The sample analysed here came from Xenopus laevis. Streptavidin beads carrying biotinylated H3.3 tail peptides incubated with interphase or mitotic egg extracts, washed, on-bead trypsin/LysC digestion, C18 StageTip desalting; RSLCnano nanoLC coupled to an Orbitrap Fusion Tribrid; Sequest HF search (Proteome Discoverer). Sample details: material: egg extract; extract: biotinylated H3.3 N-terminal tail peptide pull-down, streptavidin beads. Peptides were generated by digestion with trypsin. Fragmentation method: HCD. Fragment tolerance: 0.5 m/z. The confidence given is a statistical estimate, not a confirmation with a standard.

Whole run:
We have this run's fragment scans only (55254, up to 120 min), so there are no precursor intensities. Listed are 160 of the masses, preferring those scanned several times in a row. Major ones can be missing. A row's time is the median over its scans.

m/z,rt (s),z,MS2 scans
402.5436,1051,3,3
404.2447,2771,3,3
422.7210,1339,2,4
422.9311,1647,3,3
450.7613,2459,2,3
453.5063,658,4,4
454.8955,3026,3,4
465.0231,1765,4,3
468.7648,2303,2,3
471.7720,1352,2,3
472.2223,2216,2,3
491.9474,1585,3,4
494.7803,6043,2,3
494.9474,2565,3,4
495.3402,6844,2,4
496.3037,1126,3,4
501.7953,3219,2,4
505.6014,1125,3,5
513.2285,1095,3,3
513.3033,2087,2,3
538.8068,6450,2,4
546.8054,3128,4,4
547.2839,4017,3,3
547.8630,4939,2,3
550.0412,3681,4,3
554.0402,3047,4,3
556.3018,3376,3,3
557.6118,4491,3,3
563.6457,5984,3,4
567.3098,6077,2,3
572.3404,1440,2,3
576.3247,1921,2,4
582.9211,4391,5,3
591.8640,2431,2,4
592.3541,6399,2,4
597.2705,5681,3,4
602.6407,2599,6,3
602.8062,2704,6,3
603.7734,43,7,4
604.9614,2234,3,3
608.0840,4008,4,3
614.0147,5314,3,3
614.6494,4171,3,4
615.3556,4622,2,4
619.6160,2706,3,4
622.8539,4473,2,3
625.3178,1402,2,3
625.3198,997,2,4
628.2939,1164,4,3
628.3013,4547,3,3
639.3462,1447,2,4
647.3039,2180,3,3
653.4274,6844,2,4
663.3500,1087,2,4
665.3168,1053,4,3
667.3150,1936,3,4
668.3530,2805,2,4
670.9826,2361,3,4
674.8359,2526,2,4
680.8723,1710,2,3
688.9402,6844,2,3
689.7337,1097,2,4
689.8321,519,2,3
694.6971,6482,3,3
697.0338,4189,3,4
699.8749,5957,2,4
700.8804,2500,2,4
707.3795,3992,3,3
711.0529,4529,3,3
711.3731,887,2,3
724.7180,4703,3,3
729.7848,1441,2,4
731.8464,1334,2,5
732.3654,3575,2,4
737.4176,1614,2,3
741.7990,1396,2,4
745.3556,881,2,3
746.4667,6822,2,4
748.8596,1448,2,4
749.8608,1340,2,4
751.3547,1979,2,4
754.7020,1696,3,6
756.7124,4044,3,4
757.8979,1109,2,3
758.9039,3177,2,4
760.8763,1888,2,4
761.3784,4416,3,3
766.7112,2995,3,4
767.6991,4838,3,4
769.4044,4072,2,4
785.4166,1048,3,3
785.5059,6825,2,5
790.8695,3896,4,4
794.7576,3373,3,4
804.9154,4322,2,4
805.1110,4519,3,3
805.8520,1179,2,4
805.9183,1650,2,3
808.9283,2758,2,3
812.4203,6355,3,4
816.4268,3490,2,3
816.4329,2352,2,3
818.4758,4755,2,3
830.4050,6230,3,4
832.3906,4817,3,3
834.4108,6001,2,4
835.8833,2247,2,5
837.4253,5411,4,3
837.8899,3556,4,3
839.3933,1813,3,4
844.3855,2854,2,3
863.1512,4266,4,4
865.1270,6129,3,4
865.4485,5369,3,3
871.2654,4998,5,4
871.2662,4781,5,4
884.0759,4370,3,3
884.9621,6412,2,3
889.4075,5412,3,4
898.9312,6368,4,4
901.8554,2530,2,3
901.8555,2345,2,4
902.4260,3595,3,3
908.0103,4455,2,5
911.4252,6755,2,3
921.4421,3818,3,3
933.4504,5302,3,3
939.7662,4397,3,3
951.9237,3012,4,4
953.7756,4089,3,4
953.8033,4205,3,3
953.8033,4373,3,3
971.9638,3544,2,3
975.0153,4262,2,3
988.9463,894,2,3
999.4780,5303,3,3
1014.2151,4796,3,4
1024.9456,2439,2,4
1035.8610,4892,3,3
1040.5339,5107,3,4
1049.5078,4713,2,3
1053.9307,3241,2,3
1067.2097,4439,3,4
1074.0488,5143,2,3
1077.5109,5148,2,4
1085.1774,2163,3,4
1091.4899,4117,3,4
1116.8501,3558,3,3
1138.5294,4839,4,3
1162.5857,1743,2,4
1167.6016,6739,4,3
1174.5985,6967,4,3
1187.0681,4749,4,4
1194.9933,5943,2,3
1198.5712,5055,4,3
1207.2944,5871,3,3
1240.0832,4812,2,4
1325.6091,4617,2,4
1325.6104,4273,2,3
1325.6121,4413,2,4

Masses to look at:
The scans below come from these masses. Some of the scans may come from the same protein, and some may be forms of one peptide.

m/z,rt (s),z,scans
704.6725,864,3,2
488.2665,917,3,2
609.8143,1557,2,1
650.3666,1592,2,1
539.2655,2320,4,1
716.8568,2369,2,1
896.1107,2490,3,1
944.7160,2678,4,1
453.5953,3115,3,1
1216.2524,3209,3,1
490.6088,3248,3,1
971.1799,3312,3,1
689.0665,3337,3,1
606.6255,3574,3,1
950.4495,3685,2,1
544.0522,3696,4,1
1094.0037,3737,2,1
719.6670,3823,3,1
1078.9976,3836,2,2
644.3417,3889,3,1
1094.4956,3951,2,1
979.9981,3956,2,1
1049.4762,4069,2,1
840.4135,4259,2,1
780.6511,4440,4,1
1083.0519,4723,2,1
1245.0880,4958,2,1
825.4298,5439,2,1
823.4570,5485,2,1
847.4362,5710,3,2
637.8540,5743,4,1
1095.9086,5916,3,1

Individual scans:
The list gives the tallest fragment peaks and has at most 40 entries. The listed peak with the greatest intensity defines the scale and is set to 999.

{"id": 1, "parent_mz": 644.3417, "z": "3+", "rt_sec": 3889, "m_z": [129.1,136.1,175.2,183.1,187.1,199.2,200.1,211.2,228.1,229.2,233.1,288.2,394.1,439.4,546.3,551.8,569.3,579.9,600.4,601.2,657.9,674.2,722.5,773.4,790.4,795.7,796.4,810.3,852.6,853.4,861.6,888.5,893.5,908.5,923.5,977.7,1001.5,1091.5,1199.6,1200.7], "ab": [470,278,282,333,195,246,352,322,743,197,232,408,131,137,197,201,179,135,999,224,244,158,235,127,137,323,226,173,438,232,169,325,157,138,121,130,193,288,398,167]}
Peptide: VQLFEDPTIDKEVEIR, 0.99
Ion assignments: y1 = 175.2, a2 = 200.1, b2-NH3 = 211.2, b2 = 228.1, y2 = 288.2, y9^2 = 551.8, b10^2 = 579.9, y10^2 = 600.4, y11^2 = 657.9, y12^2 = 722.5, y6 = 773.4, y13^2 = 795.7, y14^2 = 852.6, y7 = 888.5, y8 = 1001.5, y10 = 1199.6, y10+i = 1200.7

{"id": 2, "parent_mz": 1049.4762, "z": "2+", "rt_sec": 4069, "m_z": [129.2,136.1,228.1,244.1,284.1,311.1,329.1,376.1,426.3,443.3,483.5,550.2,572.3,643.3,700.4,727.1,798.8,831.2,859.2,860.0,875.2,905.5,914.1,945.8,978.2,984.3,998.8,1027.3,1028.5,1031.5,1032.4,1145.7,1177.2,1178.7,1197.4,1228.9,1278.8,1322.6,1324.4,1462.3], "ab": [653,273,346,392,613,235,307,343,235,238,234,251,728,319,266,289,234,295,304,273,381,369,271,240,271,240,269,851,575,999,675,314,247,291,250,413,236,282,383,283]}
Peptide: APDMSSSEDFPSFGAPVTQK, 0.90
Ion assignments: y1-H2O = 129.2, b3 = 284.1, y3 = 376.1, y5 = 572.3, y6 = 643.3, y7 = 700.4, y15^2 = 798.8, y10 = 1031.5, y10+i = 1032.4, y11 = 1178.7

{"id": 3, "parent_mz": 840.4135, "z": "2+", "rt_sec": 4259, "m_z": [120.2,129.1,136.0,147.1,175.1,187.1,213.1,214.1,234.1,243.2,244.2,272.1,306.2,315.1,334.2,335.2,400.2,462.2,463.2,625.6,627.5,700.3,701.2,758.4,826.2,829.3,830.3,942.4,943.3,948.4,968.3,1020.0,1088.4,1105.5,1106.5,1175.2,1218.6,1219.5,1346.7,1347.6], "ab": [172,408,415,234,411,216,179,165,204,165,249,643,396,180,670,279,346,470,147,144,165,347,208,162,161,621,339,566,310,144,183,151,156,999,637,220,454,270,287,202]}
Peptide: FWQIYIEGQDQPR, 0.99
Ion assignments: imm(Y) = 136.0, y1 = 175.1, y2 = 272.1, a2 = 306.2, b2 = 334.2, y3 = 400.2, b3 = 462.2, b3+i = 463.2, y6 = 700.3, y6+i = 701.2, y7 = 829.3, y7+i = 830.3, y8 = 942.4, y8+i = 943.3, y9-NH3 = 1088.4, y9 = 1105.5, y9+i = 1106.5, y10 = 1218.6, y10+i = 1219.5, y11 = 1346.7, y11+i = 1347.6

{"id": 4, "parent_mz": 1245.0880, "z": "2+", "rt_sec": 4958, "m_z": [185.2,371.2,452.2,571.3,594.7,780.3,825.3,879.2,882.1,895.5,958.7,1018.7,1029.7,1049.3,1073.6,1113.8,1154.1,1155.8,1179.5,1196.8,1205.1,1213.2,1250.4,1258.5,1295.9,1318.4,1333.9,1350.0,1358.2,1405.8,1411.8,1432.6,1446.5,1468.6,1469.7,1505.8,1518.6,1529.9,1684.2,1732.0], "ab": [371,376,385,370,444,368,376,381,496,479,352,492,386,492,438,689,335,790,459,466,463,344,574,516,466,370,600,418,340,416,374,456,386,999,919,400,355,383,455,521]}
Peptide: STVSLNGTNFPSELFDTESQSTK, 0.60; alternatively anything else, 0.40
Ion assignments: y7 = 780.3, y8 = 895.5, y10 = 1155.8, y13 = 1468.6, y13+i = 1469.7

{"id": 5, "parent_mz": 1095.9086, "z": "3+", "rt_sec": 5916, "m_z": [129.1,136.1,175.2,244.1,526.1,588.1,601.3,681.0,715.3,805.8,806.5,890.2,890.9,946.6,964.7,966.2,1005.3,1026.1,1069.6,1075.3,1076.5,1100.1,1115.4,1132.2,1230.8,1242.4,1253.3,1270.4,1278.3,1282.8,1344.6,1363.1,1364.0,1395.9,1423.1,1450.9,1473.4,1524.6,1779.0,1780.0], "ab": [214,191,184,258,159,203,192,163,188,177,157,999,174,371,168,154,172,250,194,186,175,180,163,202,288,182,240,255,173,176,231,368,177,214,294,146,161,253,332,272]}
Peptide: VANEFGSSQSEVSALPASQGSSTVHILSLLLR at M+1, 0.80; alternatively anything else, 0.20
Ion assignments: y1 = 175.2, y5 = 601.3, y17^2 = 890.2, y18^2 = 946.6, y8 = 964.7, y21^2 = 1075.3, y27^2 = 1363.1, y13 = 1395.9, y17 = 1779.0, y17+i = 1780.0

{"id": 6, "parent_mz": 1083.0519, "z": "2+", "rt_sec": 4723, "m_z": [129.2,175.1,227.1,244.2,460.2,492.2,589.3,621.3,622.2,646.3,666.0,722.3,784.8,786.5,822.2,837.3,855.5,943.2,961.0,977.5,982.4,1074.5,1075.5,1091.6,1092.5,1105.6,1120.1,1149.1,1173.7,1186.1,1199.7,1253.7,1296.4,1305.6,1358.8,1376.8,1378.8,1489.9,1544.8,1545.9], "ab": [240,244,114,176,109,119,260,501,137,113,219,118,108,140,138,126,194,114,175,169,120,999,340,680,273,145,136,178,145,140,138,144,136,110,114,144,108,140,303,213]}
Peptide: GRVFEVSLADLQNDEVAFR, 0.90
Ion assignments: y1 = 175.1, b4 = 460.2, y4 = 492.2, b5 = 589.3, y5 = 621.3, y5+i = 622.2, y9 = 1091.6, y9+i = 1092.5, b14 = 1544.8, b14+i = 1545.9

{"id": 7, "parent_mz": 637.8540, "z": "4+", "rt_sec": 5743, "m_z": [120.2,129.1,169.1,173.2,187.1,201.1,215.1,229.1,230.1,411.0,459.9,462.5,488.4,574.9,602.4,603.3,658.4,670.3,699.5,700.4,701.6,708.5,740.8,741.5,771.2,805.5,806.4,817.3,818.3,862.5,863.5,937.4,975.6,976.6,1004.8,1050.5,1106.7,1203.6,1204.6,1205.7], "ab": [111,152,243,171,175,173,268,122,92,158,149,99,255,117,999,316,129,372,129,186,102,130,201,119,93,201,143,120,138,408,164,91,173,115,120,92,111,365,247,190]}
Peptide: VDNPDPERLIPVPMIGFKELLR, 0.99
Ion assignments: a2 = 187.1, y3^2 = 201.1, b2 = 215.1, b8^2 = 462.5, y8^2 = 488.4, y10^2 = 602.4, y5 = 658.4, y17^3 = 670.3, y12^2 = 700.4, y18^3 = 708.5, y19^3 = 740.8, y6 = 805.5, y21^3 = 817.3, y7 = 862.5, y7+i = 863.5, y8 = 975.6, y8+i = 976.6, y17^2 = 1004.8, y9 = 1106.7, y10 = 1203.6, y10+i = 1204.6

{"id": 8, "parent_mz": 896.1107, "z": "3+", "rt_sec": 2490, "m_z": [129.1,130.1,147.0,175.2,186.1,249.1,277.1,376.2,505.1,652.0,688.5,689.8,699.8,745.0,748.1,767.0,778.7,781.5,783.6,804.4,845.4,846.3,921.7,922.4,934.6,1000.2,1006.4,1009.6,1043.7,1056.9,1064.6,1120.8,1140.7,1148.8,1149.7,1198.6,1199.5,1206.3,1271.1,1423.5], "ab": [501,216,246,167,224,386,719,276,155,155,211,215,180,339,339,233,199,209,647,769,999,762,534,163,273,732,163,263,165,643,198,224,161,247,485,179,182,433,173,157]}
Peptide: FELGKLMELHGEGGGTGKPAGDETGAK, 0.98
Ion assignments: y1-H2O = 129.1, y1 = 147.0, a2 = 249.1, b2 = 277.1, y4 = 376.2, y5 = 505.1, y15^2 = 652.0, b6 = 688.5, b21^3 = 689.8, y17^2 = 745.0, y8 = 748.1, b15^2 = 778.7, y25^3 or y18-H2O^2 = 804.4, y9 = 845.4, b18^2 = 921.7, y20^2 = 934.6, y21^2 = 1000.2, y22^2 = 1056.9, y23^2 = 1120.8, y24^2 = 1148.8, b10 = 1198.6, b26^2 = 1271.1

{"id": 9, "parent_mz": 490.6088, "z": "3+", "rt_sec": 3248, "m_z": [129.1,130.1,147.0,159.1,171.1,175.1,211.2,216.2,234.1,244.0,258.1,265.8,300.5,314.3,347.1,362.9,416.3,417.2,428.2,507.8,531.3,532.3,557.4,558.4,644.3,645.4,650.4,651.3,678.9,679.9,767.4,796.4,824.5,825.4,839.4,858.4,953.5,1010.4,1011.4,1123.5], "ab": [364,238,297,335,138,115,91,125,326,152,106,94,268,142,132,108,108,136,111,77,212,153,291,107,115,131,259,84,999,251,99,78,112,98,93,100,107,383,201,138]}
Peptide: LGWVRPELGDLSK, 0.99
Ion assignments: y1-H2O = 129.1, y1 = 147.0, imm(W) = 159.1, b2 = 171.1, y2-H2O = 216.2, y2 = 234.1, y3 = 347.1, a4 or y11-H2O^3 = 428.2, y9^2 = 507.8, y10^2 = 557.4, y11^2 = 650.4, y12^2 = 678.9, y8 = 858.4, b10 = 1123.5

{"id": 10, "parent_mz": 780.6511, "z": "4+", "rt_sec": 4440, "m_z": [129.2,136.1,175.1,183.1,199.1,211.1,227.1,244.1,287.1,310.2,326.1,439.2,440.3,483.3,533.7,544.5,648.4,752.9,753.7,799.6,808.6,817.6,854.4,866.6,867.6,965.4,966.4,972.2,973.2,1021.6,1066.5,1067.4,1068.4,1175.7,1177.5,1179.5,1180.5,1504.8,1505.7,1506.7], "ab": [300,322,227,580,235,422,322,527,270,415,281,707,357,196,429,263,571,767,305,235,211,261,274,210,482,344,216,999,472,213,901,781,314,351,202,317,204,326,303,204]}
Peptide: YASICQQNGIVPIVEPEVLPDGEHDLKR, 0.90
Ion assignments: imm(Y) = 136.1, y1 = 175.1, b9^2 = 483.3, y9^2 = 533.7, y17^3 = 648.4, y13^2 = 752.9, b15-H2O^2 = 799.6, b15^2 or y14-H2O^2 = 808.6, y14^2 = 817.6, y7 = 854.4, y15^2 = 866.6, b9 = 965.4, b9+i = 966.4, y17^2 = 972.2, y18^2 = 1021.6, y9 = 1066.5, b11 = 1177.5, y10 = 1179.5, y10+i = 1180.5, y13 = 1504.8, y13+i = 1505.7

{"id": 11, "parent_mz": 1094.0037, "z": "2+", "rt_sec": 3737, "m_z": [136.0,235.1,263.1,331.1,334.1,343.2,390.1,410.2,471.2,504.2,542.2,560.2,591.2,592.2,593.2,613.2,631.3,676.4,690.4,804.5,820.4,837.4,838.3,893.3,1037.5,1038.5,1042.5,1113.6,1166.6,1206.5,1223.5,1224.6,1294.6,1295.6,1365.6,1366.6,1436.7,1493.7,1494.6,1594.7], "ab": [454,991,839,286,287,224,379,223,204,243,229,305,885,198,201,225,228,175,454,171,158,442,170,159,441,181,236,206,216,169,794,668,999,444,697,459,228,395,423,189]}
Peptide: YVASGDTGAAAGESLFVSNHAY, 0.99
Ion assignments: a2 = 235.1, b2 = 263.1, b3 = 334.1, y3 = 390.1, y4 = 504.2, y5 = 591.2, y5+i = 592.2, b6 = 593.2, y6 = 690.4, b9-H2O = 804.5, y7 = 837.4, y7+i = 838.3, b10 = 893.3, y9 = 1037.5, y9+i = 1038.5, y10 = 1166.6, y11-NH3 = 1206.5, y11 = 1223.5, y11+i = 1224.6, y12 = 1294.6, y12+i = 1295.6, y13 = 1365.6, y13+i = 1366.6, y14 = 1436.7, y15 = 1493.7, y15+i = 1494.6, y16 = 1594.7

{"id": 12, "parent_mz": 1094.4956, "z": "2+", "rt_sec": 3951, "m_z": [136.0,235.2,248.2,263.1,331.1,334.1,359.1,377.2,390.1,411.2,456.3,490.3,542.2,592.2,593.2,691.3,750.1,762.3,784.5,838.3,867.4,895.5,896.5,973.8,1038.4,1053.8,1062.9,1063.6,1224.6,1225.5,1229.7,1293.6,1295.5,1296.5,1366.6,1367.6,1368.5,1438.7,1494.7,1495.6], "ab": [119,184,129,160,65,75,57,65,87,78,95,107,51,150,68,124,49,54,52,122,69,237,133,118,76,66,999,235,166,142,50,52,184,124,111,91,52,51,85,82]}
Relative to scan 11, the neutral mass is about 0.98 Da heavier. Recurring here: that scan's b2, b3, b6 and y3.
Peptide: YVASGDTGAAAGESLFVSN[Deamidated]HAY, 0.95
Ion assignments: a2 = 235.2, b2 = 263.1, b3 = 334.1, y3 = 390.1, y5 = 592.2, b6 = 593.2, y6 = 691.3, y7 = 838.3, y9 = 1038.4, y11 = 1224.6, y11+i = 1225.5, y12 = 1295.5, y12+i = 1296.5, y13 = 1366.6, y13+i = 1367.6, y15 = 1494.7, y15+i = 1495.6

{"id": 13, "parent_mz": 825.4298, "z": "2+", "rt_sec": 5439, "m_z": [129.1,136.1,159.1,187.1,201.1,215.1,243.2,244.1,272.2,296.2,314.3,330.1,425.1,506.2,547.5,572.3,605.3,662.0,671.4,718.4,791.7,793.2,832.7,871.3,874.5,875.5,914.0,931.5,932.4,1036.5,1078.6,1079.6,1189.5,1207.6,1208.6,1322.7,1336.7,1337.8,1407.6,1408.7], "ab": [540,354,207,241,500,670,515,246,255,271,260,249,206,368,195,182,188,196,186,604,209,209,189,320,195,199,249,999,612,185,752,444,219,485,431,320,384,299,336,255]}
Peptide: EIAEEFGGVIVSFPR, 0.99
Ion assignments: a2 = 215.1, b2 = 243.2, y2 = 272.2, b3-H2O = 296.2, b3 = 314.3, b4-H2O = 425.1, y4 = 506.2, b5 = 572.3, y5 = 605.3, y6 = 718.4, y8 = 874.5, y9 = 931.5, y10 = 1078.6, y10+i = 1079.6, y11-H2O = 1189.5, y11 = 1207.6, y11+i = 1208.6, y12 = 1336.7, y12+i = 1337.8, y13 = 1407.6, y13+i = 1408.7

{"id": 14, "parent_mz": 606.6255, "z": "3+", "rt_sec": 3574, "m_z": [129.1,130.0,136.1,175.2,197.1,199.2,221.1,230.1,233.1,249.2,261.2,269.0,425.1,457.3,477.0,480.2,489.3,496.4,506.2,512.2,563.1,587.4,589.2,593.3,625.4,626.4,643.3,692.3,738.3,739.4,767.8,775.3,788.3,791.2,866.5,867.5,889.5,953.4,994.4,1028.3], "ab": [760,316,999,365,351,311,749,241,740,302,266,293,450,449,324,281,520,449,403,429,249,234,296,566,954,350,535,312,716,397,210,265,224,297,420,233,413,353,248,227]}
Peptide: QGTQDYMQQLEAHLR, 0.99
Ion assignments: imm(Y) = 136.1, y1 = 175.2, b3-H2O = 269.0, y3 = 425.1, b8^2 = 477.0, y4 = 496.4, y9^2 = 563.1, y5 = 625.4, y5+i = 626.4, y6 = 738.3, y6+i = 739.4, y7 = 866.5, y7+i = 867.5, y8 = 994.4

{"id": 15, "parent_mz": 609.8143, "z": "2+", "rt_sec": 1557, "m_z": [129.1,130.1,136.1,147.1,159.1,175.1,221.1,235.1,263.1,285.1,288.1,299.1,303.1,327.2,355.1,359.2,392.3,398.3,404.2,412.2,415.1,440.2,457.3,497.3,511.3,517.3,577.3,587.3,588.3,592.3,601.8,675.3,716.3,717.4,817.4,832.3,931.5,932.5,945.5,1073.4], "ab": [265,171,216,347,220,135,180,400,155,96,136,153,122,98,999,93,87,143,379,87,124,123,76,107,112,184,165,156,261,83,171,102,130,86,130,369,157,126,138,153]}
Peptide: TGENTEVELVK, 0.99
Ion assignments: y1-H2O = 129.1, y1 = 147.1, b2 = 159.1, b3 = 288.1, y3 = 359.2, y8-H2O^2 = 457.3, y5 = 587.3, y6 = 716.3, y7 = 817.4, a8 = 832.3, y8 = 931.5

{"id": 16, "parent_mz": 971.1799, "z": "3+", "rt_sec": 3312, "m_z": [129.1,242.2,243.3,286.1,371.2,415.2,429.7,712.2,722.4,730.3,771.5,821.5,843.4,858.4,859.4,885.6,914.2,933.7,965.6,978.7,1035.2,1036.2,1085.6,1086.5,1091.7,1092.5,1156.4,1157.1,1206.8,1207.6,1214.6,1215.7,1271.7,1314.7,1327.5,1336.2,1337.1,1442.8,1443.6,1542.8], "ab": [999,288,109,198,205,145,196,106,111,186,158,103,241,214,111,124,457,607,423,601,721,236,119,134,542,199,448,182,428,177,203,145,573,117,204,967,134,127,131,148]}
Peptide: IKEETEIIEGEVVEVQIDRPATGTGAK, 0.99
Ion assignments: y1-H2O = 129.1, b2 = 242.2, b3 = 371.2, y5-H2O = 415.2, y9^2 = 429.7, b6 = 730.3, y15^2 = 771.5, b7 = 843.4, y9 = 858.4, y9+i = 859.4, y17^2 = 885.6, y18^2 = 914.2, y26^3 = 933.7, y19^2 = 978.7, y20^2 = 1035.2, b9 = 1085.6, y11 = 1086.5, y21^2 = 1091.7, y22^2 = 1156.4, y23^2 = 1206.8, y12 = 1214.6, y12+i = 1215.7, y14 = 1442.8, y14+i = 1443.6

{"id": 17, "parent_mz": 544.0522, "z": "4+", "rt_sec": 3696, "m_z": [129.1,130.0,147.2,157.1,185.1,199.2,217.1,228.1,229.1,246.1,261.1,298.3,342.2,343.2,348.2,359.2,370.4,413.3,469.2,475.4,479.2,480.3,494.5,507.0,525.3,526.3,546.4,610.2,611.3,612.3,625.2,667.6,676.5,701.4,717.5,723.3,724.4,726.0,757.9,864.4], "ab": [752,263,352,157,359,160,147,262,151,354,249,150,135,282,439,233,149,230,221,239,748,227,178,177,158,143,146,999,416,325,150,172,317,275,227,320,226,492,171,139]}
Peptide: KFLVHNIKELEVLMMSNK, 0.99
Ion assignments: y1-H2O = 129.1, y1 = 147.2, y2 = 261.1, y3 = 348.2, b6^2 = 370.4, y4 = 479.2, y4+i = 480.3, b9-H2O^2 = 546.4, y5 = 610.2, y5+i = 611.3, b5 = 625.2, b11-H2O^2 = 667.6, b11^2 = 676.5, y6 = 723.3, b12^2 = 726.0

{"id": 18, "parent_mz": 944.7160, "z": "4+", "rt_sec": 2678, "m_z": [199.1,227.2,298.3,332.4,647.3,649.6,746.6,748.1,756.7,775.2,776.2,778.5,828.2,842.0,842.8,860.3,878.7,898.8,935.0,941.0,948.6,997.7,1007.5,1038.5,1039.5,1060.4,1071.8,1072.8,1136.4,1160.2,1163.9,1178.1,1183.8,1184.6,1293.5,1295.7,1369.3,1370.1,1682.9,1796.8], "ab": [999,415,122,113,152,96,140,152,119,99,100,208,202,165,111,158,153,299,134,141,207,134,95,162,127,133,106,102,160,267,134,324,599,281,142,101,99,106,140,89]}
Peptide: LIAASSRPNQPNAEGQFVVLSSSQSEESDVGEEGKK at M+1, 0.90
Ion assignments: a2 = 199.1, b2 = 227.2, b3 = 298.3, y3 = 332.4, y6 = 647.3, y7 = 746.6, y22^3 = 776.2, b8-H2O = 778.5, y16^2 = 842.0, y17^2 = 898.8, b18^2 = 941.0, y9 = 948.6, y19^2 = 997.7, b10 = 1038.5, b10+i = 1039.5, y10-NH3 = 1060.4, y32^3 = 1136.4, y33^3 = 1160.2, y22^2 = 1163.9, y34^3 = 1183.8, y12 = 1293.5, y26^2 = 1369.3, y16 = 1682.9

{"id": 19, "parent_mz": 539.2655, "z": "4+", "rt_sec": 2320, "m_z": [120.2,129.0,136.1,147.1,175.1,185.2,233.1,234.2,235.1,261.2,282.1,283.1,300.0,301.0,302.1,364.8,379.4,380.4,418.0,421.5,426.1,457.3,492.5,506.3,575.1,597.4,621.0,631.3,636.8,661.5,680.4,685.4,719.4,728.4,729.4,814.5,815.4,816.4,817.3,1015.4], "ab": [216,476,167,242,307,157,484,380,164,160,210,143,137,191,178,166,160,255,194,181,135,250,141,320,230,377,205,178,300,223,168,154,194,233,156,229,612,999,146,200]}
Peptide: KLTDHMDAVQSSIMGHVER, 0.90
Ion assignments: y1 = 175.1, y6^2 = 364.8, b7^2 or y7^2 = 421.5, b9^2 = 506.3, y5 = 597.4, y6 = 728.4, y9 = 1015.4

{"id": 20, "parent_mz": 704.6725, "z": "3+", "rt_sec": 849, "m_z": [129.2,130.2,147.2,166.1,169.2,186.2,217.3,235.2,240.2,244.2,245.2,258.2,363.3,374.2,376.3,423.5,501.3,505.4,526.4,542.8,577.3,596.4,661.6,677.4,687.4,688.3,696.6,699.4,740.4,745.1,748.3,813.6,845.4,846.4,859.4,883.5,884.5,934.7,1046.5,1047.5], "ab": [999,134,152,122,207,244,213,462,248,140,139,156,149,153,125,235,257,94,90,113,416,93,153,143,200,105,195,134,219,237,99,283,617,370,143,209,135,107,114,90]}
Compared with scan 8, this peptide measures about 574.31 Da lighter. Recurring here: that scan's y1, y4, y5, y8, y9, y17^2 and y20^2.
Peptide: LMELHGEGGGTGKPAGDETGAK, 0.90
Ion assignments: y1-H2O = 129.2, y1 = 147.2, a2 = 217.3, y3-NH3 = 258.2, b3 = 374.2, y4 = 376.3, y9^2 or b13^3 = 423.5, y5 = 505.4, y18^3 = 542.8, a5 = 596.4, y7 = 677.4, y17^2 = 745.1, y8 = 748.3, y18^2 = 813.6, y9 = 845.4, y9+i = 846.4, y20^2 = 934.7

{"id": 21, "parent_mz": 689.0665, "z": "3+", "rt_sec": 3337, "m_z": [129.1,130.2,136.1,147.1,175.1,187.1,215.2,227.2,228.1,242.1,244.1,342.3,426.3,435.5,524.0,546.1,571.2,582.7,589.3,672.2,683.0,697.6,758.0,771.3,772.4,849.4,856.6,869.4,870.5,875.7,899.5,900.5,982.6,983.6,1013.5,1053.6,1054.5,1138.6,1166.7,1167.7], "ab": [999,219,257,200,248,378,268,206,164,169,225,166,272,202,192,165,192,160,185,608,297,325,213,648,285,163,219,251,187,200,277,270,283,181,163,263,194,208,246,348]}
Peptide: TIVERAAQLAIKVTNPNAR, 0.99
Ion assignments: y1 = 175.1, a2 = 187.1, b2 = 215.2, y3-H2O = 342.3, b8^2 = 435.5, y5 = 571.2, y6 = 672.2, prec-H2O^3 = 683.0, b13^2 = 697.6, y7 = 771.3, y7+i = 772.4, b8 = 869.4, y8 = 899.5, b9 or y18^2 = 982.6, b10 = 1053.6, b10+i = 1054.5, b11 = 1166.7

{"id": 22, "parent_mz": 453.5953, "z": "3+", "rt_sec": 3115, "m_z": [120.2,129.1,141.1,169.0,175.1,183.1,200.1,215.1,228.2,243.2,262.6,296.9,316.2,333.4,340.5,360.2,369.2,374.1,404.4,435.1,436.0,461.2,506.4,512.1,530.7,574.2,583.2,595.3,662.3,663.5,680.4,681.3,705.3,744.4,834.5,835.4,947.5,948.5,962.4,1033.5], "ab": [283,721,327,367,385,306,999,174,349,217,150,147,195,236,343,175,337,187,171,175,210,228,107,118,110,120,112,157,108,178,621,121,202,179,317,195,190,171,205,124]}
Peptide: AAGVILEMIKEGK, 0.99
Ion assignments: y1-H2O = 129.1, b3 = 200.1, y3-NH3 = 316.2, y4 = 461.2, y9^2 = 530.7, y6 = 705.3, y7 = 834.5, y7+i = 835.4, y8 = 947.5

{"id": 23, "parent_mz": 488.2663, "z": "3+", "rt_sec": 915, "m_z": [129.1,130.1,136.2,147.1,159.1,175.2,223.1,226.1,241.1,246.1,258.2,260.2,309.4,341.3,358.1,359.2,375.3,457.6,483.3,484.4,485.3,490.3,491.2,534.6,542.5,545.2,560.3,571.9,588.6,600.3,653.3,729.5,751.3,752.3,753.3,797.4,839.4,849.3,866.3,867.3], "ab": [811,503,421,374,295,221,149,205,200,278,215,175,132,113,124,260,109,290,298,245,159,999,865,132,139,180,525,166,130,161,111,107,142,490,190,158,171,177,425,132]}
Peptide: not identified

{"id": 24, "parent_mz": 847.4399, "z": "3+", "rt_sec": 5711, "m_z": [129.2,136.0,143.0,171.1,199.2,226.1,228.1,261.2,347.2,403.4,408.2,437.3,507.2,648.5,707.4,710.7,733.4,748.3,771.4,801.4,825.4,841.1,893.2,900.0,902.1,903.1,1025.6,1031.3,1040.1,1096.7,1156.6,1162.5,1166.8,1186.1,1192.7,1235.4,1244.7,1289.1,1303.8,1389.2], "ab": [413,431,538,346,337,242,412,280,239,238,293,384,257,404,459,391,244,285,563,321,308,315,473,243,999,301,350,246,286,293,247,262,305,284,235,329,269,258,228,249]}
Peptide: AVGFSYIPNNKDEDGLISLVFNK, 0.90
Ion assignments: y1-H2O = 129.2, imm(Y) = 136.0, a2 = 143.0, b2 = 171.1, b3 = 228.1, y2 = 261.2, a4 = 347.2, y3 = 408.2, y4 = 507.2, y6 = 707.4, y16^2 = 902.1, y18-H2O^2 = 1031.3, y18^2 = 1040.1, y22^2 = 1235.4

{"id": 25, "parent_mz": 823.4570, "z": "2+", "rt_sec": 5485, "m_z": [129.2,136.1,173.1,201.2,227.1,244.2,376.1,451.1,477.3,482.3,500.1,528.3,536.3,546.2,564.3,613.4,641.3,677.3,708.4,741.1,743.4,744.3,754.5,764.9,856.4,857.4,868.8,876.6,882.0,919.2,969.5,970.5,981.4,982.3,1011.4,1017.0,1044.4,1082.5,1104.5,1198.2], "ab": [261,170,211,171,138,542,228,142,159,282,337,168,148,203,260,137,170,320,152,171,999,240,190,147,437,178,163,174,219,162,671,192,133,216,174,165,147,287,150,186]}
Peptide: ISTDFLLLPTDSVPK, 0.90
Ion assignments: a2 = 173.1, b2 = 201.2, y2-NH3 = 227.1, y2 = 244.2, y5-NH3 = 528.3, a5 = 536.3, b5-H2O = 546.2, b5 = 564.3, b6 = 677.3, y7 = 743.4, y7+i = 744.3, y8 = 856.4, y8+i = 857.4, y9 = 969.5, y9+i = 970.5, y10 = 1082.5

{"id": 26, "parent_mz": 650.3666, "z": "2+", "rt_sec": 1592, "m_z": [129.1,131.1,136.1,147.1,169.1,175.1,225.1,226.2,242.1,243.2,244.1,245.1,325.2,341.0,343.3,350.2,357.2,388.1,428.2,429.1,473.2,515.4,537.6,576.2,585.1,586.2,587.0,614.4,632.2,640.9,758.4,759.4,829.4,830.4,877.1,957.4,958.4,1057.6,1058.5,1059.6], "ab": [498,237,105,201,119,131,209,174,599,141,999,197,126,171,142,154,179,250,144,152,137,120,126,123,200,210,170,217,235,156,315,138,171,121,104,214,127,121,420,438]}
Peptide: LQTQASGSVAIPK, 0.99
Ion assignments: y1-H2O = 129.1, y1 = 147.1, b2-NH3 = 225.1, b2 = 242.1, y2 = 244.1, b3-H2O = 325.2, b3 = 343.3, y3 = 357.2, y4 = 428.2, y6 = 614.4, y8 = 758.4, y8+i = 759.4, y9 = 829.4, y10 = 957.4, y10+i = 958.4, y11 = 1058.5

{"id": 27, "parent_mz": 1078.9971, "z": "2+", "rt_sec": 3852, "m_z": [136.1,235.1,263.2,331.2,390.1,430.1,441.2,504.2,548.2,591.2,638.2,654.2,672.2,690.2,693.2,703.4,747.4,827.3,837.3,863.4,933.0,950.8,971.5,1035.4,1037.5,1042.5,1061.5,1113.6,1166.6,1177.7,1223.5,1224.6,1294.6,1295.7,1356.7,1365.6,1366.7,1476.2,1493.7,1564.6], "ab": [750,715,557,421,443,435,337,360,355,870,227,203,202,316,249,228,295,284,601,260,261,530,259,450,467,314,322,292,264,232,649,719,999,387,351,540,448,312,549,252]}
Peptide: YVASGDAGAAAGESLFVSNHAY, 0.99
Ion assignments: a2 = 235.1, b2 = 263.2, y3 = 390.1, y4 = 504.2, y5 = 591.2, y6-H2O = 672.2, y6 = 690.2, a8 = 693.2, b8-H2O = 703.4, y15^2 = 747.4, y7 = 837.3, b10 = 863.4, y9 = 1037.5, y10 = 1166.6, y11 = 1223.5, y12 = 1294.6, y12+i = 1295.7, y13 = 1365.6, y13+i = 1366.7, y15 = 1493.7, y16 = 1564.6

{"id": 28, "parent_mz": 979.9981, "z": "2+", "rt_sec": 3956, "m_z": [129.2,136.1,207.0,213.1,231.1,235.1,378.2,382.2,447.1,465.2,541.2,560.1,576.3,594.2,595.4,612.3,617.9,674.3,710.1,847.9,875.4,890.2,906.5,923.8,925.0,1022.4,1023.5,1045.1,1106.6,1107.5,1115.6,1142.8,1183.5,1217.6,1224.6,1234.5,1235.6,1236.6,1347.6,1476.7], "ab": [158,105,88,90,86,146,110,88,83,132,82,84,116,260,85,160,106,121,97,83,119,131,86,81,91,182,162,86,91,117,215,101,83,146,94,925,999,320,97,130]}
Peptide: SFFTEIPDSPATLSYRK, 0.90
Ion assignments: imm(Y) = 136.1, a2 = 207.0, b2 = 235.1, b3 = 382.2, b4-H2O = 465.2, b5-H2O = 594.2, b5-H2O+i = 595.4, b5 = 612.3, y11^2 = 617.9, y12^2 = 674.3, y9 = 1022.4, y11-NH3 = 1217.6, y11 = 1234.5, y12 = 1347.6, y13 = 1476.7

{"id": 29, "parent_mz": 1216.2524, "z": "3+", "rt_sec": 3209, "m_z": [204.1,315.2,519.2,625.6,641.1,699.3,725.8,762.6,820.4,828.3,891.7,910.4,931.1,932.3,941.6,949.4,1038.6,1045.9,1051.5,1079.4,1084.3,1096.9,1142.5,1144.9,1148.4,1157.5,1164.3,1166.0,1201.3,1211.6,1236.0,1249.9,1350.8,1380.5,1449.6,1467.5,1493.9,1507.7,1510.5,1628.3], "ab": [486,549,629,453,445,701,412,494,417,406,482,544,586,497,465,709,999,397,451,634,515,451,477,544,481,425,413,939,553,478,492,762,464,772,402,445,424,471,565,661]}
Peptide: LIAASSRPNQPNAEGQFVVLSSSQSEESDVGEEGK, 0.90
Ion assignments: y2 = 204.1, y5 = 519.2, b12^2 = 625.6, b7 = 699.3, b14^2 = 725.8, y8 = 820.4, b17^2 = 891.7, b9 = 910.4, y9 = 949.4, b10 = 1038.6, y22^2 = 1164.3, y13 = 1380.5, b14 = 1449.6, y14 = 1467.5

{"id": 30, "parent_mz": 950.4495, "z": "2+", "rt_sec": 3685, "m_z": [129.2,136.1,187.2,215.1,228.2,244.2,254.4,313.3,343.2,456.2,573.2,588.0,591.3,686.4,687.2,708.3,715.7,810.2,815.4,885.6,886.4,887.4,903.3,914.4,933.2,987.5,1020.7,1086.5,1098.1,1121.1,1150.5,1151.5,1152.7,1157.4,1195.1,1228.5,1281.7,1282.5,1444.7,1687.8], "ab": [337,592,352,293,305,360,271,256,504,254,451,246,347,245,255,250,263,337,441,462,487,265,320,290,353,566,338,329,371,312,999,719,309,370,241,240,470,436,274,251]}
Peptide: LGGLDYMYTAGAENTAPR, 0.99
Ion assignments: imm(Y) = 136.1, b3 = 228.2, a4 = 313.3, y3 = 343.2, b5 = 456.2, a6 = 591.3, y6 = 687.2, y8 = 815.4, y9 = 886.4, y9+i = 887.4, y10 = 987.5, y11 = 1150.5, y11+i = 1151.5, y12 = 1281.7, y13 = 1444.7

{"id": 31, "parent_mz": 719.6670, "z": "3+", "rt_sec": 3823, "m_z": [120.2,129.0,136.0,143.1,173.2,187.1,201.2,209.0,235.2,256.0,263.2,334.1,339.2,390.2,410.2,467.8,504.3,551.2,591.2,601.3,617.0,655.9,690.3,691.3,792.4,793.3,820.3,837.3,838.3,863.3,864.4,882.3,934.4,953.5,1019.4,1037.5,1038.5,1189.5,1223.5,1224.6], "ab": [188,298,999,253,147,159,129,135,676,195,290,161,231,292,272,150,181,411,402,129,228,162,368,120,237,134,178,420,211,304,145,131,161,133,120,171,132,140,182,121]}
Same neutral mass as scan 27, at another charge and at about the same time. Shared peaks include scan 27's b10, y3, y4, y5, y6, y7, y9 and y11.
Peptide: YVASGDAGAAAGESLFVSNHAY, 0.99
Ion assignments: imm(F) = 120.2, imm(Y) = 136.0, a2 = 235.2, b2 = 263.2, b3 = 334.1, y3 = 390.2, b11^2 = 467.8, y4 = 504.3, y5 = 591.2, y6 = 690.3, y6+i = 691.3, b9 = 792.4, b9+i = 793.3, y7-NH3 = 820.3, y7 = 837.3, y7+i = 838.3, b10 = 863.3, b10+i = 864.4, b11 = 934.4, y9-H2O = 1019.4, y9 = 1037.5, y9+i = 1038.5, b14-H2O = 1189.5, y11 = 1223.5, y11+i = 1224.6

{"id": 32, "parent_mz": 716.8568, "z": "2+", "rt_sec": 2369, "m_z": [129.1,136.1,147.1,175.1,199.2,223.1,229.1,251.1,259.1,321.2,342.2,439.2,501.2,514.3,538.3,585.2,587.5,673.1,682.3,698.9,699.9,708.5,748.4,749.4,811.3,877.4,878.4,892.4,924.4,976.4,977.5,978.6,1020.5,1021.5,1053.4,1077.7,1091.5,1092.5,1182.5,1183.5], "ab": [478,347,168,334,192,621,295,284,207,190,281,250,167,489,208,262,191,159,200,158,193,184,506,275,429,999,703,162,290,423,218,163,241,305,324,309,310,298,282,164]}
Peptide: SGGGPTVEYAPLER, 0.99
Ion assignments: imm(Y) = 136.1, y1 = 175.1, b4 = 259.1, b6-H2O or y7^2 = 439.2, y4 = 514.3, b7-H2O = 538.3, y5 = 585.2, y6 = 748.4, y6+i = 749.4, y7 = 877.4, y7+i = 878.4, y8 = 976.4, y8+i = 977.5, y9 = 1077.7

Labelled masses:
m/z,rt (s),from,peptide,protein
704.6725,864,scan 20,LMELHGEGGGTGKPAGDETGAK,rps3a-a
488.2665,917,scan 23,no label,-
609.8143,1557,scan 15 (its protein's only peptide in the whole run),TGENTEVELVK,pklr.S (rests on one peptide)
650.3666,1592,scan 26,LQTQASGSVAIPK,a variant or close relative of hdlbp.L
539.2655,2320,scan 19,KLTDHMDAVQSSIMGHVER,edc4
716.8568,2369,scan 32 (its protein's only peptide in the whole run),SGGGPTVEYAPLER,mboat7 (rests on one peptide)
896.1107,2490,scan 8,FELGKLMELHGEGGGTGKPAGDETGAK,rps3a-a
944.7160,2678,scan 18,LIAASSRPNQPNAEGQFVVLSSSQSEESDVGEEGKK at M+1,appl1.L
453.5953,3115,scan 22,AAGVILEMIKEGK,ruvbl2
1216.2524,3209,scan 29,LIAASSRPNQPNAEGQFVVLSSSQSEESDVGEEGK,appl1.L
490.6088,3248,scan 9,LGWVRPELGDLSK,ndufa8.L
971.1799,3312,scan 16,IKEETEIIEGEVVEVQIDRPATGTGAK,ruvbl2
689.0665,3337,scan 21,TIVERAAQLAIKVTNPNAR,60S ribosomal protein L32 (A0A974D5Y4)
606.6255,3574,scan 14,QGTQDYMQQLEAHLR,edc4
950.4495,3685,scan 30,LGGLDYMYTAGAENTAPR,scyl1
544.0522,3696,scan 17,KFLVHNIKELEVLMMSNK,60S ribosomal protein L32 (A0A974D5Y4)
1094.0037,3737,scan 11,YVASGDTGAAAGESLFVSNHAY,a variant or close relative of aldoa.S
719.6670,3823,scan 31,YVASGDAGAAAGESLFVSNHAY,aldoa.S
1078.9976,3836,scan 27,YVASGDAGAAAGESLFVSNHAY,aldoa.S
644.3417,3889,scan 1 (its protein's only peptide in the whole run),VQLFEDPTIDKEVEIR,mnat1 (rests on one peptide)
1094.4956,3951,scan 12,YVASGDTGAAAGESLFVSN[Deamidated]HAY,a variant or close relative of aldoa.S
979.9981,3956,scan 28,SFFTEIPDSPATLSYRK,nubp1-A
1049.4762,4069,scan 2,APDMSSSEDFPSFGAPVTQK,hdlbp.L
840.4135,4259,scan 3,FWQIYIEGQDQPR,edc4
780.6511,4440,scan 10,YASICQQNGIVPIVEPEVLPDGEHDLKR,aldoa.S
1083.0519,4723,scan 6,GRVFEVSLADLQNDEVAFR,rps3a-a (or a close relative)
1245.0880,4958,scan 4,STVSLNGTNFPSELFDTESQSTK (uncertain),"ttf2.S, if the peptide is right"
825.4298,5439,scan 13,EIAEEFGGVIVSFPR,hdlbp.L
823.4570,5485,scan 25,ISTDFLLLPTDSVPK,edc4
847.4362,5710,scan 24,AVGFSYIPNNKDEDGLISLVFNK,a variant or close relative of nup54.S
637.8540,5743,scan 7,VDNPDPERLIPVPMIGFKELLR,nup54.S
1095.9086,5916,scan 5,VANEFGSSQSEVSALPASQGSSTVHILSLLLR at M+1 (uncertain),"ttf2.S, if the peptide is right"

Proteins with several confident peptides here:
- Scans 2, 13 and 26: 3 peptides of Vigilin (hdlbp.L, A0A1L8GAR0) or of its close relatives.
- Scans 3, 14, 19 and 25: 4 peptides of Enhancer of mRNA-decapping protein 4 (edc4, Q7ZXT3). These scans cover residues 320-332, 570-584, 964-982 and 1133-1147 of its 1391 residues.
- Scans 6, 8 and 20: 3 peptides of Small ribosomal subunit protein eS1A (rps3a-a, Q801S3). These scans cover residues 64-82 and 223-249 of its 264 residues. 1 of the peptides could also come from a close relative.
- Scans 7 and 24: 2 peptides of 54 kDa nucleoporin (nup54.S, A0A8J1LKZ2) or of its close relatives.
- Scans 10, 11, 12, 27 and 31: 3 peptides of Fructose-bisphosphate aldolase (aldoa.S, O12975) or of its close relatives.
- Scans 16 and 22: 2 peptides of RuvB-like 2 (ruvbl2, Q9DE27). These scans cover residues 54-66 and 130-156 of its 462 residues.
- Scans 17 and 21: 2 peptides of 60S ribosomal protein L32 (XELAEV_18023939mg, A0A974D5Y4). These scans cover residues 108-125 and 142-160 of its 167 residues.
- Scans 18 and 29: 2 peptides of DCC-interacting protein 13-alpha (appl1.L, Q6P9I3). These scans cover residues 666-701 of its 708 residues.